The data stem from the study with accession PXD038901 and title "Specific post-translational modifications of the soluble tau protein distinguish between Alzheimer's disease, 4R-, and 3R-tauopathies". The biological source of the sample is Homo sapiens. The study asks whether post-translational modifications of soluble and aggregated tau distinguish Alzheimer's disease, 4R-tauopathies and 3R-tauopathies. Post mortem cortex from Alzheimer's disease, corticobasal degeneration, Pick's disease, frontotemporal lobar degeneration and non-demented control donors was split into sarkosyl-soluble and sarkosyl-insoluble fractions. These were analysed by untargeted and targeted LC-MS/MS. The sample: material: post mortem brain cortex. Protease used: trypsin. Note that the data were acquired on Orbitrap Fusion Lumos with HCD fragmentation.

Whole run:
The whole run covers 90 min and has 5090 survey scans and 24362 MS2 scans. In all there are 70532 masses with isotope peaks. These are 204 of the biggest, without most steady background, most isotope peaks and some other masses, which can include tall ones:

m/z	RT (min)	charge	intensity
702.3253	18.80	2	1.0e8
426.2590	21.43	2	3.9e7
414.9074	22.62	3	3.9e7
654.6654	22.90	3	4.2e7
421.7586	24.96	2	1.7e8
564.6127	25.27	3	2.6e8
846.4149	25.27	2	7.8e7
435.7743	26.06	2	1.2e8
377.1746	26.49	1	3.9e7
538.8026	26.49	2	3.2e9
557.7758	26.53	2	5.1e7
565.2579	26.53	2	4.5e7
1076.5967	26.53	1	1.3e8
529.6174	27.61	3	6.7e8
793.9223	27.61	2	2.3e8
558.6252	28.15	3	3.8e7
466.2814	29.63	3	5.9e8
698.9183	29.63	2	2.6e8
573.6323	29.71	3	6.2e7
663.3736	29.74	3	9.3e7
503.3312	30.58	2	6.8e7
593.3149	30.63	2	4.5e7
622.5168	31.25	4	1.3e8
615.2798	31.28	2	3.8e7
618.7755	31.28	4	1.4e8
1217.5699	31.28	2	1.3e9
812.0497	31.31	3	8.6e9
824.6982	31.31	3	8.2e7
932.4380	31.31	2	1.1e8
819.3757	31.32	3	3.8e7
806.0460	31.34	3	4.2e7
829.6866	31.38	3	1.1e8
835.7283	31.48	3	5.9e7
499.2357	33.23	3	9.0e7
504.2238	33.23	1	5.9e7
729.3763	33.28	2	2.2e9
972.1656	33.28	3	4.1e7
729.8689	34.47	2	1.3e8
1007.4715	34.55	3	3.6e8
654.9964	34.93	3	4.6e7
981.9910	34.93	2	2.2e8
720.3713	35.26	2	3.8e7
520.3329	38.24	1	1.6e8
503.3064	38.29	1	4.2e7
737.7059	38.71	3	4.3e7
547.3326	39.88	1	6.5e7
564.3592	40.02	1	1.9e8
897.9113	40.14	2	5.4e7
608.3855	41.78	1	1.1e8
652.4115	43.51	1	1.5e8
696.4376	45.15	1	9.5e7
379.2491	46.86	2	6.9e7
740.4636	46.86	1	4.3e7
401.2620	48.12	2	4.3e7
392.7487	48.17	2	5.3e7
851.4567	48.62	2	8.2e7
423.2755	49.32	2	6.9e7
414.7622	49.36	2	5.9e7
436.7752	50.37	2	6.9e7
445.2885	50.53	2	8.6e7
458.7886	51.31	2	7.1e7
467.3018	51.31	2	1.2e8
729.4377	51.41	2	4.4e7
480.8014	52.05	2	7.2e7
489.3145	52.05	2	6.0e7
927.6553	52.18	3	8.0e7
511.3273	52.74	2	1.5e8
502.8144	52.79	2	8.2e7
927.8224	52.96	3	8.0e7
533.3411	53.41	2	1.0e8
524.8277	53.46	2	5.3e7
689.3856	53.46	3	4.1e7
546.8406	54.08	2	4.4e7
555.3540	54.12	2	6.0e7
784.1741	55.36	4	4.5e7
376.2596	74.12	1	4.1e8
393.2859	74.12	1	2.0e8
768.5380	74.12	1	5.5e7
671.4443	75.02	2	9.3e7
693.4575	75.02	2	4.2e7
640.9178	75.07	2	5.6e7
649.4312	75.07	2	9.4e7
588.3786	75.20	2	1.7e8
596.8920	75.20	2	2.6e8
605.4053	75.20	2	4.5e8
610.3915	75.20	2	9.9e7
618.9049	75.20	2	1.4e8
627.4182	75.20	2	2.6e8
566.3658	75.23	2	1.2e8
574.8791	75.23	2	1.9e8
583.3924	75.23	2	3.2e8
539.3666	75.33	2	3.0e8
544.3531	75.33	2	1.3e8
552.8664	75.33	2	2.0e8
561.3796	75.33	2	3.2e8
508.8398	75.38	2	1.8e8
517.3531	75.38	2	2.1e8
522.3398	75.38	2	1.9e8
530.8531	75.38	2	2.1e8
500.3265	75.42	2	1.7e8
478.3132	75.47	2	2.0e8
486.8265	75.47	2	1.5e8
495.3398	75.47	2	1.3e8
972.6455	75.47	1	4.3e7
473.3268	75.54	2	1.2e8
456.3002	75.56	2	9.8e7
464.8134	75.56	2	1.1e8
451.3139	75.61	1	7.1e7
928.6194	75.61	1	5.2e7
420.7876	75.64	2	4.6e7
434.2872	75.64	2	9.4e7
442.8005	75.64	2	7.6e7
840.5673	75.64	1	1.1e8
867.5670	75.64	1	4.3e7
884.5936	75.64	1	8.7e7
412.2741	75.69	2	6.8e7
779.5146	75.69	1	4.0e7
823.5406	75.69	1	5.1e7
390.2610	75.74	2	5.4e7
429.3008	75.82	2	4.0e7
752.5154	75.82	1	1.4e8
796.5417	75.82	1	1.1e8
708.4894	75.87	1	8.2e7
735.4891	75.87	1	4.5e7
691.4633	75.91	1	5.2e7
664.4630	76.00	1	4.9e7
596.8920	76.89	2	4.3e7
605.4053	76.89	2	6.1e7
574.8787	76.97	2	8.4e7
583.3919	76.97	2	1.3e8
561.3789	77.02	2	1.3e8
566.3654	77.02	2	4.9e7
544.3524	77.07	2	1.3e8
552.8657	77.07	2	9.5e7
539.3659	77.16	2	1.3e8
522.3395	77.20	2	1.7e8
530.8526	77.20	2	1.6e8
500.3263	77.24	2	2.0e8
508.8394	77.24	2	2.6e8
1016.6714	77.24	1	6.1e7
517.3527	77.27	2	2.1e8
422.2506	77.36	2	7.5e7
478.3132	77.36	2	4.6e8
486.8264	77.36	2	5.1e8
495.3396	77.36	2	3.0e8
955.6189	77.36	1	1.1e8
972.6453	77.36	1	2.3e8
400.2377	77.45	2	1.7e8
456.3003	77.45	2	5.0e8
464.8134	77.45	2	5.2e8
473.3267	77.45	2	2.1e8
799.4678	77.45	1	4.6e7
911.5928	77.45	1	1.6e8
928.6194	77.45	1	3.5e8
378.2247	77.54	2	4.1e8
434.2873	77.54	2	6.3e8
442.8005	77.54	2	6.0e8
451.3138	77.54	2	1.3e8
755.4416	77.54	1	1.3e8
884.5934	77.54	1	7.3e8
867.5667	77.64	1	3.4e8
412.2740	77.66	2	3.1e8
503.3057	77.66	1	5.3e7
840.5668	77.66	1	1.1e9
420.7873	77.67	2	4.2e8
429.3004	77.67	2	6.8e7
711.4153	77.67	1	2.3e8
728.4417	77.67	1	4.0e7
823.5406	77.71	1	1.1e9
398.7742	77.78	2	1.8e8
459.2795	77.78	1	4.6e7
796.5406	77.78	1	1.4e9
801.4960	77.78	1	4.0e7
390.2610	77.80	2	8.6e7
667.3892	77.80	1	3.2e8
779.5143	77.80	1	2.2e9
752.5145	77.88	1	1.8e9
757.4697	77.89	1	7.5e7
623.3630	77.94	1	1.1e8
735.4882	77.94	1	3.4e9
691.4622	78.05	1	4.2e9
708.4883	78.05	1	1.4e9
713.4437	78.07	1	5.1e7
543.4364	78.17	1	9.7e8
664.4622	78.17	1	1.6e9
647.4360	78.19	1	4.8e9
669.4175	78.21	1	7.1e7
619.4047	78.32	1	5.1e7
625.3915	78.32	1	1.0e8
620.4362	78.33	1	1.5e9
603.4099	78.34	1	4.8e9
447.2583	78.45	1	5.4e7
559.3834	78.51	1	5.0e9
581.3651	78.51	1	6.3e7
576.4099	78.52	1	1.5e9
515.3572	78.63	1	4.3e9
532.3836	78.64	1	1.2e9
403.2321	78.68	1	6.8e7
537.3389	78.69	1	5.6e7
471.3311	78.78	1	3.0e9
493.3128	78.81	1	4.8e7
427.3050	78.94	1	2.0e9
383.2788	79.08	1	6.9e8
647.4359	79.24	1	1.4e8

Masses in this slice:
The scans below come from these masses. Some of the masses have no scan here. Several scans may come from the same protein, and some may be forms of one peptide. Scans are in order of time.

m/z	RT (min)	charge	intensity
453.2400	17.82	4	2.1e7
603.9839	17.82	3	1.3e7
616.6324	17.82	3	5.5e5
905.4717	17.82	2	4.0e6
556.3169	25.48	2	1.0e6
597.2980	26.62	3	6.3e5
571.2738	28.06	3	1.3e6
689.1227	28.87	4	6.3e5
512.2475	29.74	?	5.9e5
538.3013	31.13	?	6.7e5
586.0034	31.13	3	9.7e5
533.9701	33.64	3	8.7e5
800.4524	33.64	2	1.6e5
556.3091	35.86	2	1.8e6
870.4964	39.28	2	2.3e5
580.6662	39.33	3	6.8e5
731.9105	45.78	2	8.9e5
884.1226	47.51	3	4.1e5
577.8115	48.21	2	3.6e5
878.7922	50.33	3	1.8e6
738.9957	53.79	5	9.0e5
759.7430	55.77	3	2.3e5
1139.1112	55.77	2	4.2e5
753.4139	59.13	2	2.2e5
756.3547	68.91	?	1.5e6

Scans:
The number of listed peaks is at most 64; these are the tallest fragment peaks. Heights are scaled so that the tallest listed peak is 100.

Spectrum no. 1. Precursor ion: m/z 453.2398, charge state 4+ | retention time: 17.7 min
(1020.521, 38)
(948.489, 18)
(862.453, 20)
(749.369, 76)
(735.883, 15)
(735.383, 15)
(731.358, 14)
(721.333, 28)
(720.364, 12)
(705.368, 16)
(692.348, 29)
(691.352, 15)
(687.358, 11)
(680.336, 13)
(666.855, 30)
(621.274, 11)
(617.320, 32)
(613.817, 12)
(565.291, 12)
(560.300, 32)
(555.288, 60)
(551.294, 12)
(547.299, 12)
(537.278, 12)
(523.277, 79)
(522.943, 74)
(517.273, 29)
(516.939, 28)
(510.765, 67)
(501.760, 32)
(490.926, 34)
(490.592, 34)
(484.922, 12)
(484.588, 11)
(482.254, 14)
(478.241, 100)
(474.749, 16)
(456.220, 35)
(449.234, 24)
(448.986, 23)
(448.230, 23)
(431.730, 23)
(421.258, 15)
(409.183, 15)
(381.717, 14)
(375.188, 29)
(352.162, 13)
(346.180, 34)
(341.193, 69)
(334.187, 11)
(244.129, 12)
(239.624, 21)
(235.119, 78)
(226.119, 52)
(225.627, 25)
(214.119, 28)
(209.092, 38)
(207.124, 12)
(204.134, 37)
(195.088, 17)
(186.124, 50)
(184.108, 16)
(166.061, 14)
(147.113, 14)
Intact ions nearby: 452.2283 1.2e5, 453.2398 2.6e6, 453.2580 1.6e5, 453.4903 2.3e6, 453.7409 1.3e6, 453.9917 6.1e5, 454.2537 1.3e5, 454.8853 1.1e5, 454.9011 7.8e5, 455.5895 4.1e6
ID: DKPHVNVGTIGHVDHGK (prob. 99%)
Source protein: Elongation factor Tu, mitochondrial (TUFM, P49411)
Peak labels:
* 147.113 = y1
* 186.124 = y2-H2O
* 195.088 = internal-GH
* 204.134 = y2
* 207.124 = internal-PH-CO
* 214.119 = internal-VN
* 226.119 = b2-H2O
* 235.119 = internal-PH
* 239.624 = b4++
* 244.129 = b2
* 334.187 = internal-PHV
* 341.193 = y3
* 346.180 = b6++
* 352.162 = internal-HVD
* 375.188 = y7++
* 409.183 = internal-GHVD
* 431.730 = y8++
* 448.230 = internal-PHVN
* 448.986 = precursor-NH3++++
* 449.234 = precursor-NH3++++ isotope
* 456.220 = y4
* 474.749 = b9++
* 478.241 = b4
* 482.254 = y9++
* 490.592 = b14+++
* 490.926 = b14+++ isotope
* 501.760 = y10-H2O++
* 510.765 = y10++
* 522.943 = y15+++
* 523.277 = y15+++ isotope
* 537.278 = y5-H2O
* 547.299 = internal-PHVNV
* 551.294 = b11-NH3++
* 555.288 = y5
* 560.300 = y11++
* 617.320 = y12++
* 666.855 = y13++
* 691.352 = b6
* 692.348 = y6
* 731.358 = y7-H2O
* 735.383 = b14++
* 735.883 = b14++ isotope
* 749.369 = y7
* 862.453 = y8
* 948.489 = b9
* 1020.521 = y10

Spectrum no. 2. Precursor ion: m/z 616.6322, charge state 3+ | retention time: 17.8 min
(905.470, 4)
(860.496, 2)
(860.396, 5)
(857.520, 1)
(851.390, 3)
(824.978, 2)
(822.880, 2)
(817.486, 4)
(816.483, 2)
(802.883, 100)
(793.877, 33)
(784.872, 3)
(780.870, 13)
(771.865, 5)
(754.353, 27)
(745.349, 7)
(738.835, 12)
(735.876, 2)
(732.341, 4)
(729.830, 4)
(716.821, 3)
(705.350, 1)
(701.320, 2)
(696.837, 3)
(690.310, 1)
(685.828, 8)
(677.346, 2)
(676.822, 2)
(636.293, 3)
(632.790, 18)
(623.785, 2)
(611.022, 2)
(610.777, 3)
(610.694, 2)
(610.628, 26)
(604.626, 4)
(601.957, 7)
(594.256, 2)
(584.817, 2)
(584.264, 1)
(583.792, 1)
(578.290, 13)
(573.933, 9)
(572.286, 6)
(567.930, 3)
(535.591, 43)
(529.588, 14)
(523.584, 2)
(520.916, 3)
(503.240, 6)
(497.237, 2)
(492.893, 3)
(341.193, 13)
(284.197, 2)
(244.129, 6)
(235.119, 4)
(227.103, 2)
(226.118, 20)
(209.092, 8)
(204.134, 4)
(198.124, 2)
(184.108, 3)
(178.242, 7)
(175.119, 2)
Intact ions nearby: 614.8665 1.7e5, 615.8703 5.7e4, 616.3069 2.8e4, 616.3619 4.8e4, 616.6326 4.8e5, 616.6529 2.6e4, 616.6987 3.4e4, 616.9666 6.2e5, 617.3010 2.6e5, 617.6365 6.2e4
ID: no peptide assigned

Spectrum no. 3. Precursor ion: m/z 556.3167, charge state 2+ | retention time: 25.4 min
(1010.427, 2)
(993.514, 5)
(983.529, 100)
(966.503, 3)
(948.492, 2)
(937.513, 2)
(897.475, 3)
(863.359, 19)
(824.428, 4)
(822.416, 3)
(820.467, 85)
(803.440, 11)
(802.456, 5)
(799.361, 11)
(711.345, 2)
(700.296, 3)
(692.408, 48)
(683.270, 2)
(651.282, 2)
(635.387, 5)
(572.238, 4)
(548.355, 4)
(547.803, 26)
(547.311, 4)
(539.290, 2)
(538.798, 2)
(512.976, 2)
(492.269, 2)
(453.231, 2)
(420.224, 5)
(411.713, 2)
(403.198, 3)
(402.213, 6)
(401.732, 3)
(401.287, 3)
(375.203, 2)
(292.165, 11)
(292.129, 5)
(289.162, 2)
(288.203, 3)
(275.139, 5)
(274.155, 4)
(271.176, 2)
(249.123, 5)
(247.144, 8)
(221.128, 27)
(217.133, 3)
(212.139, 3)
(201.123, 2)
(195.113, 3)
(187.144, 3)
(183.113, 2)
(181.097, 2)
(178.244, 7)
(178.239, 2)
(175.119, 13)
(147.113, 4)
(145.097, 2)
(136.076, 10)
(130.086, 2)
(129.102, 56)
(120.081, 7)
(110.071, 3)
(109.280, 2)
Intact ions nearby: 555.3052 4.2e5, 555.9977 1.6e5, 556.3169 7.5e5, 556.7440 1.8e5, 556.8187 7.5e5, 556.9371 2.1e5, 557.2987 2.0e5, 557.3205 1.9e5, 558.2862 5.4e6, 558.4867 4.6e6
ID: KYQGSFILR (prob. 99%)
Source protein: Nondiscriminating glutamyl-tRNA synthetase EARS2, mitochondrial (EARS2, Q5JPH6)
Peak labels:
* 120.081 = Imm-F
* 136.076 = Imm-Y
* 175.119 = y1
* 271.176 = y2-NH3
* 274.155 = b2-H2O
* 275.139 = b2-NH3
* 288.203 = y2
* 292.129 = internal-YQ
* 292.165 = b2
* 401.287 = y3
* 401.732 = y7-H2O++
* 402.213 = b3-H2O
* 403.198 = b3-NH3
* 420.224 = b3
* 492.269 = y8++
* 547.311 = precursor-H2O++
* 547.803 = precursor-NH3++
* 548.355 = y4
* 635.387 = y5
* 692.408 = y6
* 711.345 = b6
* 802.456 = y7-H2O
* 803.440 = y7-NH3
* 820.467 = y7
* 824.428 = b7
* 937.513 = b8
* 966.503 = y8-NH3
* 983.529 = y8

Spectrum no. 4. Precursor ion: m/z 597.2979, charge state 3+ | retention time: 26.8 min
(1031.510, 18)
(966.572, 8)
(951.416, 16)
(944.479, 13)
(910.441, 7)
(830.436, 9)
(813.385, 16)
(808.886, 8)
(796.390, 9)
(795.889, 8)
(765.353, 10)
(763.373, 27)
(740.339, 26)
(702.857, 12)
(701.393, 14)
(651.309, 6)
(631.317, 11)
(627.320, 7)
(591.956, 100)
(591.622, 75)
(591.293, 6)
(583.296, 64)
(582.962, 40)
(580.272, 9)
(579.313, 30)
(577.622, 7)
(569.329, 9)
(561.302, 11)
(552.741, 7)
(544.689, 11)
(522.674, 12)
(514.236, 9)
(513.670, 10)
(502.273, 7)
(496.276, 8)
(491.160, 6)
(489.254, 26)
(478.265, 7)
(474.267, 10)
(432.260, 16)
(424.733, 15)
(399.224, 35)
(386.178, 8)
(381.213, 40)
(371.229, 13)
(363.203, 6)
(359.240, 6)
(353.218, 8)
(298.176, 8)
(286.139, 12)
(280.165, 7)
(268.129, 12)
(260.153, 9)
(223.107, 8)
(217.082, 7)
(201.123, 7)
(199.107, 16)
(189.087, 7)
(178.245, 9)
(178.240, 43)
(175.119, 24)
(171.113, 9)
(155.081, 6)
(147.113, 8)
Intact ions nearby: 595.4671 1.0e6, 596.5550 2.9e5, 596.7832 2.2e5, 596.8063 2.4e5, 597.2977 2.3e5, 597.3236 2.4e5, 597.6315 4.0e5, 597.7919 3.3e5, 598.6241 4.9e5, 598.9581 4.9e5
ID: [Carbamyl]-RADQLADESLESTRR (prob. 85%)
Source protein: Synaptosomal-associated protein 25 (SNAP25, P60880)
Peak labels:
* 175.119 = y1
* 260.153 = y4++
* 381.213 = y6++
* 386.178 = b3
* 424.733 = y7++
* 489.254 = y8++
* 502.273 = y4-NH3
* 514.236 = b4
* 591.293 = precursor-H2O+++
* 591.622 = precursor-NH3+++
* 591.956 = precursor-NH3+++ isotope
* 627.320 = b5
* 631.317 = y5-NH3
* 702.857 = y12++
* 795.889 = y14++
* 796.390 = y14++ isotope
* 813.385 = b7

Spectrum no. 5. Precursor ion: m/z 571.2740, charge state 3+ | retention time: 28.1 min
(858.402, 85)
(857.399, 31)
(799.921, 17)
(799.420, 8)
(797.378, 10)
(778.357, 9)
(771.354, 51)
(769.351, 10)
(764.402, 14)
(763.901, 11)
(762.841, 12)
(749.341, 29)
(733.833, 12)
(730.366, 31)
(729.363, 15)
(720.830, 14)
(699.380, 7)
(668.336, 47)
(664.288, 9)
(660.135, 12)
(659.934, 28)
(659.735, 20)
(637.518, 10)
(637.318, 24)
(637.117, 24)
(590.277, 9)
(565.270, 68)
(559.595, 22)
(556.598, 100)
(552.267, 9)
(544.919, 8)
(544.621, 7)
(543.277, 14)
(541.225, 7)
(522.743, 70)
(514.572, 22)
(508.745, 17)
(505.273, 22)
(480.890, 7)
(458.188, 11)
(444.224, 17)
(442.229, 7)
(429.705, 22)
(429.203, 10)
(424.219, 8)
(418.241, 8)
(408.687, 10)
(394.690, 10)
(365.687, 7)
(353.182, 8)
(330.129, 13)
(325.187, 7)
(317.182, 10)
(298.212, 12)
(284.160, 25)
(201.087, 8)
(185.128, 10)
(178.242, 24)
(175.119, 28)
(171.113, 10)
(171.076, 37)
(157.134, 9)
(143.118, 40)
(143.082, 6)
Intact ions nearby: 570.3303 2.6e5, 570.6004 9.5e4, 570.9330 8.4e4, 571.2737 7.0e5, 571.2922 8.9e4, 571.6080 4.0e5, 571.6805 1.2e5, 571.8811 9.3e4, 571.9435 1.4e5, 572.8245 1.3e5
ID: unidentified

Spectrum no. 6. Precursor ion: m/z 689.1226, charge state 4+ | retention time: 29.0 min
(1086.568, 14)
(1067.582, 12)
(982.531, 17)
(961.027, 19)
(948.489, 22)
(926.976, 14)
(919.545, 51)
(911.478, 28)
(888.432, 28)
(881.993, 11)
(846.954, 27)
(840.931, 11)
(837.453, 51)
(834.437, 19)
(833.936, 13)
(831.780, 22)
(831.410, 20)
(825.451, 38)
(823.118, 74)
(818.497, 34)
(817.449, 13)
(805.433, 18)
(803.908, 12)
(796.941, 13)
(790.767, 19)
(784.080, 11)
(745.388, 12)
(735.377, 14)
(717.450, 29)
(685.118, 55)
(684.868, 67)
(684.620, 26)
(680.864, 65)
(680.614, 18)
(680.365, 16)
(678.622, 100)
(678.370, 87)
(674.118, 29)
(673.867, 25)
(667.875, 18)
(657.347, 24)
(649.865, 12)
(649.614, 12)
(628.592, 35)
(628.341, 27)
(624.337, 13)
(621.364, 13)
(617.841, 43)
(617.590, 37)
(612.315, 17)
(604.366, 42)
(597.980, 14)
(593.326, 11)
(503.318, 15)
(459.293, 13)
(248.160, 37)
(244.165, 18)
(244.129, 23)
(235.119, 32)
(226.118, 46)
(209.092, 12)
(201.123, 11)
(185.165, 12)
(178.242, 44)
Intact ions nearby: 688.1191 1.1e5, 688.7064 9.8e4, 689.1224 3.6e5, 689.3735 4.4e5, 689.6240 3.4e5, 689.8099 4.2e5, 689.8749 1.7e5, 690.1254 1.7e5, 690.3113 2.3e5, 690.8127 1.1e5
ID: unassigned

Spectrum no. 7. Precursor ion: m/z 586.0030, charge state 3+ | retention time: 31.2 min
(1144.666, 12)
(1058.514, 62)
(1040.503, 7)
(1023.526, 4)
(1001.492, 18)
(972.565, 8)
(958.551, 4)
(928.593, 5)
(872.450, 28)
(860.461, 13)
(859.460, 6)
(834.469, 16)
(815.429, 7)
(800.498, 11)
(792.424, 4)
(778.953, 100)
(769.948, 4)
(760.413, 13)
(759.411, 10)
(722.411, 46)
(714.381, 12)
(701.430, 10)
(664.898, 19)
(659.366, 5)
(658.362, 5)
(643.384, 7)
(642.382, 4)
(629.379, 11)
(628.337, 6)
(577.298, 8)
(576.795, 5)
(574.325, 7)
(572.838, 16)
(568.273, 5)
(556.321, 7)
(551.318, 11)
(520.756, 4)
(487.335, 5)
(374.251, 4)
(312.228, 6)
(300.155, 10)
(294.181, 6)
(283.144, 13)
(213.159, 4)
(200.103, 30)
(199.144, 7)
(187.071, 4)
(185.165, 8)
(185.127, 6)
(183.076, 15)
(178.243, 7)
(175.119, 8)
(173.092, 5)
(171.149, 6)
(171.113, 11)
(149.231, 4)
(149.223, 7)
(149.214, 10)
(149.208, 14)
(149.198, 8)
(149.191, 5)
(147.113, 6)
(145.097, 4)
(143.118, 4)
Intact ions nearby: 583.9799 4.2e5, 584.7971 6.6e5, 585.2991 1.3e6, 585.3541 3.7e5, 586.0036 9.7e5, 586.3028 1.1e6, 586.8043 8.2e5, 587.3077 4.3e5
ID: AQLDAISEKVDVIAKR (prob. 99%)
Source protein: Nondiscriminating glutamyl-tRNA synthetase EARS2, mitochondrial (EARS2, Q5JPH6)
Peak labels:
* 175.119 = y1
* 183.076 = b2-NH3
* 185.127 = internal-AI
* 185.165 = internal-VI-CO
* 187.071 = internal-DA
* 200.103 = b2
* 213.159 = internal-VI
* 300.155 = internal-LDA
* 374.251 = y3
* 487.335 = y4
* 572.838 = y10++
* 576.795 = b11-H2O++
* 629.379 = y11++
* 664.898 = y12++
* 701.430 = y6
* 722.411 = y13++
* 769.948 = y14-H2O++
* 778.953 = y14++
* 800.498 = y7
* 834.469 = y15-NH3++
* 928.593 = y8
* 1144.666 = y10

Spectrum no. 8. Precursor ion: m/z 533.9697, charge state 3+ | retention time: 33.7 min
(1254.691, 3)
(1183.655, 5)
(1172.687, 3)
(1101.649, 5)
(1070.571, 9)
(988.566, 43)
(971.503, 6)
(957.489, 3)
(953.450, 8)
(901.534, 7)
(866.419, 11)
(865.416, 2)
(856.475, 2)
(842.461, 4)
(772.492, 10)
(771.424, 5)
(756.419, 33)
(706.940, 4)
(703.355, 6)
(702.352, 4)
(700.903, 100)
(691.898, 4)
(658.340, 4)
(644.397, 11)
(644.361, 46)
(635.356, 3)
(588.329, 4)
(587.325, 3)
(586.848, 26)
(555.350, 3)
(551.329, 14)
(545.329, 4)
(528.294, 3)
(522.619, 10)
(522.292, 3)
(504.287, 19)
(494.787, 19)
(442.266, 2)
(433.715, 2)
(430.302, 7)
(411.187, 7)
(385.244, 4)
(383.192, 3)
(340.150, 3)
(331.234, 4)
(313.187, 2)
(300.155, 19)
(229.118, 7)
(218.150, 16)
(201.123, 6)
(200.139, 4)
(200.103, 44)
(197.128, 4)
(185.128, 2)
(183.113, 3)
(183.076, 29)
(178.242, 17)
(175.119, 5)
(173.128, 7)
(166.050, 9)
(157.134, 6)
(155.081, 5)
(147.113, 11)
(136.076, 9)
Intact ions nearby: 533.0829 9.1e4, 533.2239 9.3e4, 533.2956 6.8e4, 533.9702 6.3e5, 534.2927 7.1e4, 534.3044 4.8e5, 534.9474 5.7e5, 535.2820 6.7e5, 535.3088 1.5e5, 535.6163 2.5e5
Against scan 7, the neutral mass is about 156.10 Da lighter. The peaks in common include scan 7's b2. Shifted by that mass: that scan's y3 to 218.150 (y2 here), y4 to 331.234 (y3 here), y6 to 545.329 (y5 here), y7 to 644.397 (y6 here), y8 to 772.492 (y7 here).
ID: AQLDAISEKVDVIAK (prob. 99%)
Source protein: Nondiscriminating glutamyl-tRNA synthetase EARS2, mitochondrial (EARS2, Q5JPH6)
Peak labels:
* 147.113 = y1
* 157.134 = internal-AI-CO
* 183.076 = b2-NH3
* 185.128 = internal-AI
* 200.103 = b2
* 200.139 = y2-H2O
* 201.123 = y2-NH3
* 218.150 = y2
* 229.118 = internal-LD
* 300.155 = internal-LDA
* 313.187 = b3
* 331.234 = y3
* 411.187 = b4-NH3
* 430.302 = y4
* 442.266 = y8-H2O++
* 494.787 = y9++
* 528.294 = b10++
* 545.329 = y5
* 551.329 = y10++
* 586.848 = y11++
* 635.356 = y12-H2O++
* 644.361 = y12++
* 644.397 = y6
* 691.898 = y13-H2O++
* 700.903 = y13++
* 756.419 = y14-NH3++
* 772.492 = y7
* 901.534 = y8
* 988.566 = y9
* 1101.649 = y10
* 1172.687 = y11

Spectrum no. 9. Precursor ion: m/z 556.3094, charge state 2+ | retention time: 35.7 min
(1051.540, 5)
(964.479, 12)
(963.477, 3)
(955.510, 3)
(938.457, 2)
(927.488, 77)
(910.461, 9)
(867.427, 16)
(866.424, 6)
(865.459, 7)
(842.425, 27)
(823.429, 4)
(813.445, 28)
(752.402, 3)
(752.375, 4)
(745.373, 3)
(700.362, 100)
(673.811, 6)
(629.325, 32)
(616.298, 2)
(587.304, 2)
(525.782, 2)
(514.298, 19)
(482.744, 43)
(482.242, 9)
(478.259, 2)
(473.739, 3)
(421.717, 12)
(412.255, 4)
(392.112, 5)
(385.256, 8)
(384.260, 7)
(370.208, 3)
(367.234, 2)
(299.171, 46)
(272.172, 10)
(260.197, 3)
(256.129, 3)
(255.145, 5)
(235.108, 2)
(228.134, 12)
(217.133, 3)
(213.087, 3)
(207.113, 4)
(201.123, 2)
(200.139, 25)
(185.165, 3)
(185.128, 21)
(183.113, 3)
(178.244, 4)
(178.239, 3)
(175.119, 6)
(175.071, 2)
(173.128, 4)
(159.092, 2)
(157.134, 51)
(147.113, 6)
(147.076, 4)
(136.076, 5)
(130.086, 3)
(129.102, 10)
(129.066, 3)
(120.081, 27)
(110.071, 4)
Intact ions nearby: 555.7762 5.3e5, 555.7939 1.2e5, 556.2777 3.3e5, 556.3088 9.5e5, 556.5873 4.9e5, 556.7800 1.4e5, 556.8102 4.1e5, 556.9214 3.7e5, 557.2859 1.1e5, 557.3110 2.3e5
ID: AINIADELPR (prob. 99%)
Source protein: sn-1-specific diacylglycerol lipase ABHD11 (ABHD11, Q8NFV4)
Peak labels:
* 157.134 = a2
* 175.119 = y1
* 185.128 = b2
* 200.139 = internal-IN-CO
* 228.134 = internal-IN
* 255.145 = y2-NH3
* 272.172 = y2
* 299.171 = b3
* 384.260 = a4
* 385.256 = y3
* 412.255 = b4
* 514.298 = y4
* 629.325 = y5
* 700.362 = y6
* 813.445 = y7
* 910.461 = y8-NH3
* 927.488 = y8

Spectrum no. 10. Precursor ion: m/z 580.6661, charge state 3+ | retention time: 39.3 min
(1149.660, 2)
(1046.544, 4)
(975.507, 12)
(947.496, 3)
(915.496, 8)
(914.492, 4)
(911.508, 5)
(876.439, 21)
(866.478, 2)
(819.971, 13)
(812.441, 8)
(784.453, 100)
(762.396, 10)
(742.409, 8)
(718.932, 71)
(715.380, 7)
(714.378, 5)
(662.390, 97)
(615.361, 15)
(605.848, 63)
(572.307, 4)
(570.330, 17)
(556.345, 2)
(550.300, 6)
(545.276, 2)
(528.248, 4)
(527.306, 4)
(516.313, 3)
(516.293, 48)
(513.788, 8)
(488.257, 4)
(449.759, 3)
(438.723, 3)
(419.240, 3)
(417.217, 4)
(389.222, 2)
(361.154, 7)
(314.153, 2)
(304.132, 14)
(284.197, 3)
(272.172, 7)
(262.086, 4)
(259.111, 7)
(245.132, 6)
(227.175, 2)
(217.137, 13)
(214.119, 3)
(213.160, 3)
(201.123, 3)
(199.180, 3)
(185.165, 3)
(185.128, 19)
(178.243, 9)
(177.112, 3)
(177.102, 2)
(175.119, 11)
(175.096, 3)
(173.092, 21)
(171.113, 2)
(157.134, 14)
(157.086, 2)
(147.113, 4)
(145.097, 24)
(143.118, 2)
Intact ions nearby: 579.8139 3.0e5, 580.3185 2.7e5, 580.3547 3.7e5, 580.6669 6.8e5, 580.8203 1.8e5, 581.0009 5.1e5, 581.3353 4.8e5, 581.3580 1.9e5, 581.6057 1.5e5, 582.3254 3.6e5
ID: TAMLLALQRPELVER (prob. 99%)
Source protein: sn-1-specific diacylglycerol lipase ABHD11 (ABHD11, Q8NFV4)
Peak labels:
* 145.097 = a2
* 157.134 = internal-LA-CO
* 173.092 = b2
* 175.119 = y1
* 185.128 = internal-LA
* 185.165 = internal-LV-CO
* 199.180 = internal-LL-CO
* 213.160 = internal-LV
* 217.137 = internal-ML-CO
* 227.175 = internal-LL
* 245.132 = internal-ML
* 304.132 = b3
* 389.222 = a4
* 417.217 = b4
* 449.759 = y7++
* 513.788 = y8++
* 516.313 = y4
* 570.330 = y9++
* 605.848 = y10++
* 662.390 = y11++
* 742.409 = y6
* 784.453 = y13++
* 819.971 = y14++

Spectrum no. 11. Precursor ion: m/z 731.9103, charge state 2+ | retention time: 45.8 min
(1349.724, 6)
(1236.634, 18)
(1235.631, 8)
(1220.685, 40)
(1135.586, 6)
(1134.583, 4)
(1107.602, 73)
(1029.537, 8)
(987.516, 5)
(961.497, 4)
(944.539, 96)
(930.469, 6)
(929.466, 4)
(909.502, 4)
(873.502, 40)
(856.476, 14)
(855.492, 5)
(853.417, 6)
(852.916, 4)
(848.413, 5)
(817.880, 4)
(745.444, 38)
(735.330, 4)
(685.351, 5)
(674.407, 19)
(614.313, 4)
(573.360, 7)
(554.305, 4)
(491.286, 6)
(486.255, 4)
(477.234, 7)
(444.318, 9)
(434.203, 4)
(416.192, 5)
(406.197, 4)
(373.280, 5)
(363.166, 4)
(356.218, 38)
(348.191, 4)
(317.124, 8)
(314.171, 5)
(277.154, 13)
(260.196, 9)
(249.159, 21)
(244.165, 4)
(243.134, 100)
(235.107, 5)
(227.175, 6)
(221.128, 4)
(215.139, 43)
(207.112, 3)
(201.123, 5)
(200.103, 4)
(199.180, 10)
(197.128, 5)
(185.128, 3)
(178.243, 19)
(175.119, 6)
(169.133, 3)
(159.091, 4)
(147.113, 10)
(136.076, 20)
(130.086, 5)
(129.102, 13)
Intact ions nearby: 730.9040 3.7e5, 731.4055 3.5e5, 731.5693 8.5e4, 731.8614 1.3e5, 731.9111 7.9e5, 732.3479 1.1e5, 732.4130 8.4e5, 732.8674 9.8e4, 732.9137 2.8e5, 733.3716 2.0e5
ID: LELYAQATEALLK (prob. 99%)
Source protein: Nondiscriminating glutamyl-tRNA synthetase EARS2, mitochondrial (EARS2, Q5JPH6)
Peak labels:
* 129.102 = y1-H2O
* 130.086 = y1-NH3
* 136.076 = Imm-Y
* 147.113 = y1
* 185.128 = internal-AL
* 199.180 = internal-LL-CO
* 200.103 = internal-AQ
* 207.112 = internal-YA-CO
* 215.139 = a2
* 227.175 = internal-LL
* 235.107 = internal-YA
* 243.134 = b2
* 249.159 = internal-LY-CO
* 260.196 = y2
* 277.154 = internal-LY
* 314.171 = internal-EAL
* 348.191 = internal-LYA
* 356.218 = b3
* 363.166 = internal-YAQ
* 373.280 = y3
* 406.197 = internal-ELY
* 434.203 = internal-YAQA
* 444.318 = y4
* 477.234 = internal-ELYA
* 554.305 = y10++
* 573.360 = y5
* 674.407 = y6
* 745.444 = y7
* 855.492 = y8-H2O
* 856.476 = y8-NH3
* 873.502 = y8
* 944.539 = y9
* 1107.602 = y10
* 1220.685 = y11
* 1349.724 = y12

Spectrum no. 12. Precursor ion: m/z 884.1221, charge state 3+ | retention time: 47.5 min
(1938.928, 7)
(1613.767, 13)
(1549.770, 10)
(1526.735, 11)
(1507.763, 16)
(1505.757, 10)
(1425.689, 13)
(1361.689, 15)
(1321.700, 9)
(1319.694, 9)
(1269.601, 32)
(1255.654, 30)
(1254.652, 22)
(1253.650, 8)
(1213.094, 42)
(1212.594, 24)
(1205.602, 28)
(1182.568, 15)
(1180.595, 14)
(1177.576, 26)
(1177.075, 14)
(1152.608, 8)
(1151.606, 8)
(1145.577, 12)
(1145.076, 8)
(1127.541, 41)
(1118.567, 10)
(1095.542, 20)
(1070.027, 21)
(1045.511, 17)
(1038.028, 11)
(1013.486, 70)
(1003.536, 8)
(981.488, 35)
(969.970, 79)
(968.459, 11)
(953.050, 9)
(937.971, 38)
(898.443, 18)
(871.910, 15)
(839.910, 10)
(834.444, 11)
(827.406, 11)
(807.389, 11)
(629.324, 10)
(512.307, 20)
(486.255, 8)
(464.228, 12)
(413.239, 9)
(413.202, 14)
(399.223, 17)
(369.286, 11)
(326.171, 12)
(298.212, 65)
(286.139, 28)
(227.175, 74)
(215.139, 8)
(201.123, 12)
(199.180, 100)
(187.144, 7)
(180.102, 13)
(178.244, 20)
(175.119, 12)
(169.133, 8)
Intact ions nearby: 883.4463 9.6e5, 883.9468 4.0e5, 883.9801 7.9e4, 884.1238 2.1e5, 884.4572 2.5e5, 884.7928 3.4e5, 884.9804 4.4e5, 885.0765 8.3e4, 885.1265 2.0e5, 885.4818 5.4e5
ID: LIAVDISPVESTGVSHFATYVAAM[Oxidation]R (prob. 99%)
Source protein: sn-1-specific diacylglycerol lipase ABHD11 (ABHD11, Q8NFV4)
Peak labels:
* 175.119 = y1
* 199.180 = a2
* 201.123 = internal-IS
* 227.175 = b2
* 286.139 = internal-AVD
* 298.212 = b3
* 326.171 = internal-PVE
* 399.223 = internal-IAVD
* 413.202 = internal-DISP
* 464.228 = y4
* 512.307 = b5
* 807.389 = y15++
* 827.406 = y7
* 834.444 = y8-CH4SO
* 839.910 = y16-CH4SO++
* 871.910 = y16++
* 898.443 = y8
* 937.971 = y18-CH4SO++
* 969.970 = y18++
* 981.488 = y19-CH4SO++
* 1013.486 = y19++
* 1038.028 = y20-CH4SO++
* 1045.511 = y9
* 1070.027 = y20++
* 1095.542 = y21-CH4SO++
* 1118.567 = y10-CH4SO
* 1127.541 = y21++
* 1145.076 = y22-CH4SO++
* 1145.577 = y22-CH4SO++ isotope
* 1177.075 = y22++
* 1177.576 = y22++ isotope
* 1180.595 = y23-CH4SO++
* 1182.568 = y10
* 1205.602 = y11-CH4SO
* 1212.594 = y23++
* 1213.094 = y23++ isotope
* 1269.601 = y11
* 1361.689 = y13-CH4SO
* 1425.689 = y13
* 1526.735 = y14
* 1549.770 = y15-CH4SO
* 1613.767 = y15
* 1938.928 = y18

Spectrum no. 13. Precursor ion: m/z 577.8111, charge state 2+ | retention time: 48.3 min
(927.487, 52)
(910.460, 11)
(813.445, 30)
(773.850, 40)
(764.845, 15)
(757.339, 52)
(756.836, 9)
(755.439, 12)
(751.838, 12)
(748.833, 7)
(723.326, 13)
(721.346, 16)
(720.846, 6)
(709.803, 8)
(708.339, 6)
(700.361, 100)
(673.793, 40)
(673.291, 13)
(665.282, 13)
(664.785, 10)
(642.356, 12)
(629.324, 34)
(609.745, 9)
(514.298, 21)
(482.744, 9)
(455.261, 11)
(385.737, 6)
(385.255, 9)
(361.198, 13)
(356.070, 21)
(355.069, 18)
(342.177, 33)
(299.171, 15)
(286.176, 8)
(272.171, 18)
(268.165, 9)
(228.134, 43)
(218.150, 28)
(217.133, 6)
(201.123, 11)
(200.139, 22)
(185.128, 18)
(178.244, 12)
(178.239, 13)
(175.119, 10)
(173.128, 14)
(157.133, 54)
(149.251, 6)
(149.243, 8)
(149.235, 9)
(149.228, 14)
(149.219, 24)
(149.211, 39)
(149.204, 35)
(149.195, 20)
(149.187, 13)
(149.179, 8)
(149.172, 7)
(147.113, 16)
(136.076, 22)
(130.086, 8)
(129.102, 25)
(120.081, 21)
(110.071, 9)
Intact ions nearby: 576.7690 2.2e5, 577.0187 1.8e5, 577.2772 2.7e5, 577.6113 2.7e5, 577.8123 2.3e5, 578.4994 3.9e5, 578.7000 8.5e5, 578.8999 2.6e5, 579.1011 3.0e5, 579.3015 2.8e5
Compared with scan 9, the neutral mass is about 43.00 Da heavier. The peaks in common include that scan's y1, y2, y3, y4, y5, y6, y7 and y8. Moved by the same mass: that scan's b2 to 228.134, b3 to 342.177, b4 to 455.261.
ID: [Carbamyl]-AINIADELPR (prob. 75%)
Source protein: sn-1-specific diacylglycerol lipase ABHD11 (ABHD11, Q8NFV4), if the peptide is right
Peak labels:
* 175.119 = y1
* 200.139 = a2
* 228.134 = b2
* 272.171 = y2
* 299.171 = internal-NIA
* 342.177 = b3
* 385.255 = y3
* 455.261 = b4
* 514.298 = y4
* 629.324 = y5
* 700.361 = y6
* 813.445 = y7
* 910.460 = y8-NH3
* 927.487 = y8

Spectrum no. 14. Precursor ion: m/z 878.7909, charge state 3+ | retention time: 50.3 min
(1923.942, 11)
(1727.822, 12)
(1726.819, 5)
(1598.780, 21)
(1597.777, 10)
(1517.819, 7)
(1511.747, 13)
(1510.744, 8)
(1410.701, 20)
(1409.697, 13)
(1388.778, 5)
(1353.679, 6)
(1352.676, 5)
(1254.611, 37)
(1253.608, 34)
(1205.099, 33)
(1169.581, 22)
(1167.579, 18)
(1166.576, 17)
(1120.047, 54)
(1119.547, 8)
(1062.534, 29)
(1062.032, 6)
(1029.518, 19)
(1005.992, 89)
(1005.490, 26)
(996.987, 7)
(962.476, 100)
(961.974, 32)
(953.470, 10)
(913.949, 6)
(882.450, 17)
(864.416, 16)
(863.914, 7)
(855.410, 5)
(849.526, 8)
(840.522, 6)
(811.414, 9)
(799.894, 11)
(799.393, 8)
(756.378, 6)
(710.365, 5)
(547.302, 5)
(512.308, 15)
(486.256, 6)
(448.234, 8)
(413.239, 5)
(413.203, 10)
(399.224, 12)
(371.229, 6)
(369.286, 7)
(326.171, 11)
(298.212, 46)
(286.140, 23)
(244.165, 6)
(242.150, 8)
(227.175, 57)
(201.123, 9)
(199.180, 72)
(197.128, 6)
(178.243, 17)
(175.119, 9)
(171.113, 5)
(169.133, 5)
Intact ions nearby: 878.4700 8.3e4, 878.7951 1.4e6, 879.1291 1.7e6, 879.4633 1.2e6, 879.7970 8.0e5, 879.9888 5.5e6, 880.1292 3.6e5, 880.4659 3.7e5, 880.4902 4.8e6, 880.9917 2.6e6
Against scan 12, this peptide measures about 15.99 Da lighter. Recurring here: scan 12's b2, b3, b5 and y1. Moved by the same mass: scan 12's y4 to 448.234, y7 to 811.414, y8 to 882.450, y9 to 1029.518, y10 to 1166.576.
ID: LIAVDISPVESTGVSHFATYVAAMR (prob. 99%)
Source protein: sn-1-specific diacylglycerol lipase ABHD11 (ABHD11, Q8NFV4)
Peak labels:
* 169.133 = internal-PV-CO
* 171.113 = internal-AV
* 175.119 = y1
* 197.128 = internal-PV
* 199.180 = a2
* 201.123 = internal-IS
* 227.175 = b2
* 242.150 = internal-VAA
* 286.140 = internal-AVD
* 298.212 = b3
* 326.171 = internal-PVE
* 399.224 = internal-IAVD
* 413.203 = internal-DISP
* 448.234 = y4
* 512.308 = b5
* 547.302 = y5
* 710.365 = y6
* 799.393 = y15++
* 799.894 = y15++ isotope
* 811.414 = y7
* 863.914 = y16++
* 882.450 = y8
* 953.470 = y18-NH3++
* 961.974 = y18++
* 1005.490 = y19++
* 1029.518 = y9
* 1062.032 = y20++
* 1119.547 = y21++
* 1166.576 = y10
* 1167.579 = y10 isotope
* 1253.608 = y11
* 1254.611 = y11 isotope
* 1352.676 = y12
* 1353.679 = y12 isotope
* 1409.697 = y13
* 1410.701 = y13 isotope
* 1510.744 = y14
* 1511.747 = y14 isotope
* 1597.777 = y15
* 1726.819 = y16

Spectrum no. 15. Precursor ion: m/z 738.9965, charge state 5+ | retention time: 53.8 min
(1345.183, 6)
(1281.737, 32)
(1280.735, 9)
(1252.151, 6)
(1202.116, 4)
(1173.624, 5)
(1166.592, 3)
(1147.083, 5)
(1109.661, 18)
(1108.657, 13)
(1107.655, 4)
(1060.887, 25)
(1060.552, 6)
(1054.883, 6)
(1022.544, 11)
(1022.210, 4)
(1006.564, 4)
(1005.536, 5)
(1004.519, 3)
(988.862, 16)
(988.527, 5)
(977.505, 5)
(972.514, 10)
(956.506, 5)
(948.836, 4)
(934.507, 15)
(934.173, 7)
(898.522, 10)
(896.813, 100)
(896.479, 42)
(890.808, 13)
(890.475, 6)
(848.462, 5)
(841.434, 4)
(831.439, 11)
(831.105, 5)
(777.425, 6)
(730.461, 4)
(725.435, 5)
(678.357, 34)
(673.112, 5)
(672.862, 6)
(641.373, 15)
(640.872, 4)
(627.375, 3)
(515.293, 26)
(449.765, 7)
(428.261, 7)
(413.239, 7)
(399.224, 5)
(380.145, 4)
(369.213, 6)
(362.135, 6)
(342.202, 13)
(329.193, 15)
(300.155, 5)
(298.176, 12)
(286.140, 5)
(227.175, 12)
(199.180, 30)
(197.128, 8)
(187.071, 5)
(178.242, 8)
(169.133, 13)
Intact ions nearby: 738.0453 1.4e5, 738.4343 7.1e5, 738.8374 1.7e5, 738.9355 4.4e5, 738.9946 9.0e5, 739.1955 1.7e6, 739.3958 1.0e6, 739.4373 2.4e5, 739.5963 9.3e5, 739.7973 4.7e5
ID: none found

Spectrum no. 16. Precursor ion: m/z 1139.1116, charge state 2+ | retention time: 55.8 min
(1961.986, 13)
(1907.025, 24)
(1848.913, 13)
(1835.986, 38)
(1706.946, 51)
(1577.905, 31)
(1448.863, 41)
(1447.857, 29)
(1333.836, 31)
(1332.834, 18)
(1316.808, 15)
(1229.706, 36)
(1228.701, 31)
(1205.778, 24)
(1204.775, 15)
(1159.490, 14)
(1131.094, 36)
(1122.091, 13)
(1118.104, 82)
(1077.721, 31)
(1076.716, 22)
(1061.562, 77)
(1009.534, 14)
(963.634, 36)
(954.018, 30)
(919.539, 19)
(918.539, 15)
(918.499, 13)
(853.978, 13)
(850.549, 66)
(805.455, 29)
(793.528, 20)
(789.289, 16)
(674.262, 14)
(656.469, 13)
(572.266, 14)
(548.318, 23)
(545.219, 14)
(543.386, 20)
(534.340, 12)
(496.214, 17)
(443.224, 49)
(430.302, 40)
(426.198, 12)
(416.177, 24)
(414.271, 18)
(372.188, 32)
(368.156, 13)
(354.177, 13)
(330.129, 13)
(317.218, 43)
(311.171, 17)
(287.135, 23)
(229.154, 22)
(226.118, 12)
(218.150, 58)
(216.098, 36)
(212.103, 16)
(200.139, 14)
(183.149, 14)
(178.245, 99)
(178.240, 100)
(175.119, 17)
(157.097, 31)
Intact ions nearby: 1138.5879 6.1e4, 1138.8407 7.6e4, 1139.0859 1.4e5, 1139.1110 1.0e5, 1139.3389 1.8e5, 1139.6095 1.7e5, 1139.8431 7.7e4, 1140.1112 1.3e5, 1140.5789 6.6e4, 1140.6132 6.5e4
ID: [Carbamyl]-ISQAEEEDQQLLGHLLLVAK (prob. 90%)
Source protein: Adenosine 5'-monophosphoramidase HINT2 (HINT2, Q9BX68)
Peak labels:
* 157.097 = b1
* 200.139 = y2-H2O
* 218.150 = y2
* 226.118 = b2-H2O
* 287.135 = internal-SQA
* 317.218 = y3
* 330.129 = internal-AEE
* 354.177 = b3-H2O
* 372.188 = b3
* 416.177 = internal-SQAE
* 426.198 = b4-NH3
* 430.302 = y4
* 443.224 = b4
* 543.386 = y5
* 572.266 = b5
* 656.469 = y6
* 793.528 = y7
* 850.549 = y8
* 963.634 = y9
* 1076.716 = y10
* 1204.775 = y11
* 1332.834 = y12
* 1447.857 = y13
* 1448.863 = y13 isotope

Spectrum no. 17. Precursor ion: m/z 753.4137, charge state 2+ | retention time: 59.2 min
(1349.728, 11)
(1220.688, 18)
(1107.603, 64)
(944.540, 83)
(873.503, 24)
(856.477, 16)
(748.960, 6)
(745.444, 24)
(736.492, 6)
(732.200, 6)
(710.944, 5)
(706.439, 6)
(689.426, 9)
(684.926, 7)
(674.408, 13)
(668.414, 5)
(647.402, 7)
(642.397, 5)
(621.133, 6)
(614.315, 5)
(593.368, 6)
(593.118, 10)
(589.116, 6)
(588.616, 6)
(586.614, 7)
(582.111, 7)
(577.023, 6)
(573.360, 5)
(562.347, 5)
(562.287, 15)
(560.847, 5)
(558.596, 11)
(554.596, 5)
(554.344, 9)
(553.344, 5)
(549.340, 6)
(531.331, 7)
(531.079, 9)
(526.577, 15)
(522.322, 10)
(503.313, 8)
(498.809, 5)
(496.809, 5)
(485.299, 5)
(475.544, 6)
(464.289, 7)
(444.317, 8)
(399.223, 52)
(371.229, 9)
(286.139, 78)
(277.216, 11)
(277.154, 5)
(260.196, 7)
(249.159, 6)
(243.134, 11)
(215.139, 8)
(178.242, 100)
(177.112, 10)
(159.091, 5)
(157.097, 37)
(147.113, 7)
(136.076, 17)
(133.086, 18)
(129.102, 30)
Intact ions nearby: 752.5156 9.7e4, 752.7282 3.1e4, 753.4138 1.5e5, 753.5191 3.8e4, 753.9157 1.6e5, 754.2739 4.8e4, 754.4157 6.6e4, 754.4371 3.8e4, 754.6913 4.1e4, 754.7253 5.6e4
Against scan 11, this peptide measures about 43.01 Da heavier. The peaks in common include scan 11's y5, y6, y7, y8, y9, y10, y11 and y12. Moved by the same mass: scan 11's b2 to 286.139, b3 to 399.223.
ID: [Carbamyl]-LELYAQATEALLK (prob. 90%)
Source protein: Nondiscriminating glutamyl-tRNA synthetase EARS2, mitochondrial (EARS2, Q5JPH6)
Peak labels:
* 129.102 = a1
* 136.076 = Imm-Y
* 147.113 = y1
* 157.097 = b1
* 215.139 = internal-EL-CO
* 243.134 = internal-EL
* 249.159 = internal-LY-CO
* 260.196 = y2
* 277.154 = internal-LY
* 286.139 = b2
* 371.229 = a3
* 399.223 = b3
* 444.317 = y4
* 562.287 = b4
* 573.360 = y5
* 674.408 = y6
* 745.444 = y7
* 856.477 = y8-NH3
* 873.503 = y8
* 944.540 = y9
* 1107.603 = y10
* 1220.688 = y11
* 1349.728 = y12

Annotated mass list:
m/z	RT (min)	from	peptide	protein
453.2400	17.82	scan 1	DKPHVNVGTIGHVDHGK	TUFM
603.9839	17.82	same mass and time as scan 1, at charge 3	DKPHVNVGTIGHVDHGK	TUFM
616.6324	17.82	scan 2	not assigned	-
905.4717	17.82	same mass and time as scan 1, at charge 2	DKPHVNVGTIGHVDHGK	TUFM
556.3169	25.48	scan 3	KYQGSFILR	EARS2
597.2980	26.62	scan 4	[Carbamyl]-RADQLADESLESTRR	SNAP25
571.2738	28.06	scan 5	not assigned	-
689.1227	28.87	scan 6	not assigned	-
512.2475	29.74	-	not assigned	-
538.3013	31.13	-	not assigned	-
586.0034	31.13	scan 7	AQLDAISEKVDVIAKR	EARS2
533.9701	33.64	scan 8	AQLDAISEKVDVIAK	EARS2
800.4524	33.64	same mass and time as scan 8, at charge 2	AQLDAISEKVDVIAK	EARS2
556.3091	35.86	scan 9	AINIADELPR	ABHD11
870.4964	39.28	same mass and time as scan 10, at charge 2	TAMLLALQRPELVER	ABHD11
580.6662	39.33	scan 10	TAMLLALQRPELVER	ABHD11
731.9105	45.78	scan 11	LELYAQATEALLK	EARS2
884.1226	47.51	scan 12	LIAVDISPVESTGVSHFATYVAAM[Oxidation]R	ABHD11
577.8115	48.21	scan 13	[Carbamyl]-AINIADELPR (uncertain)	ABHD11, if the peptide is right
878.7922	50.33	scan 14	LIAVDISPVESTGVSHFATYVAAMR	ABHD11
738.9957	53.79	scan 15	not assigned	-
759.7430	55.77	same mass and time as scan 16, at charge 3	[Carbamyl]-ISQAEEEDQQLLGHLLLVAK	HINT2
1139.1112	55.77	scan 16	[Carbamyl]-ISQAEEEDQQLLGHLLLVAK	HINT2
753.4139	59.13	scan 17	[Carbamyl]-LELYAQATEALLK	EARS2
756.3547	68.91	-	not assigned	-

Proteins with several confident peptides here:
- Scans 3, 7, 8, 11 and 17: 4 peptides of Nondiscriminating glutamyl-tRNA synthetase EARS2, mitochondrial (EARS2, Q5JPH6). These scans cover residues 66-74, 121-133 and 433-448 of its 523 residues.
- Scans 9, 10, 12 and 14: 3 peptides of sn-1-specific diacylglycerol lipase ABHD11 (ABHD11, Q8NFV4). These scans cover residues 137-186 of its 306 residues. Scan 13 may belong here too.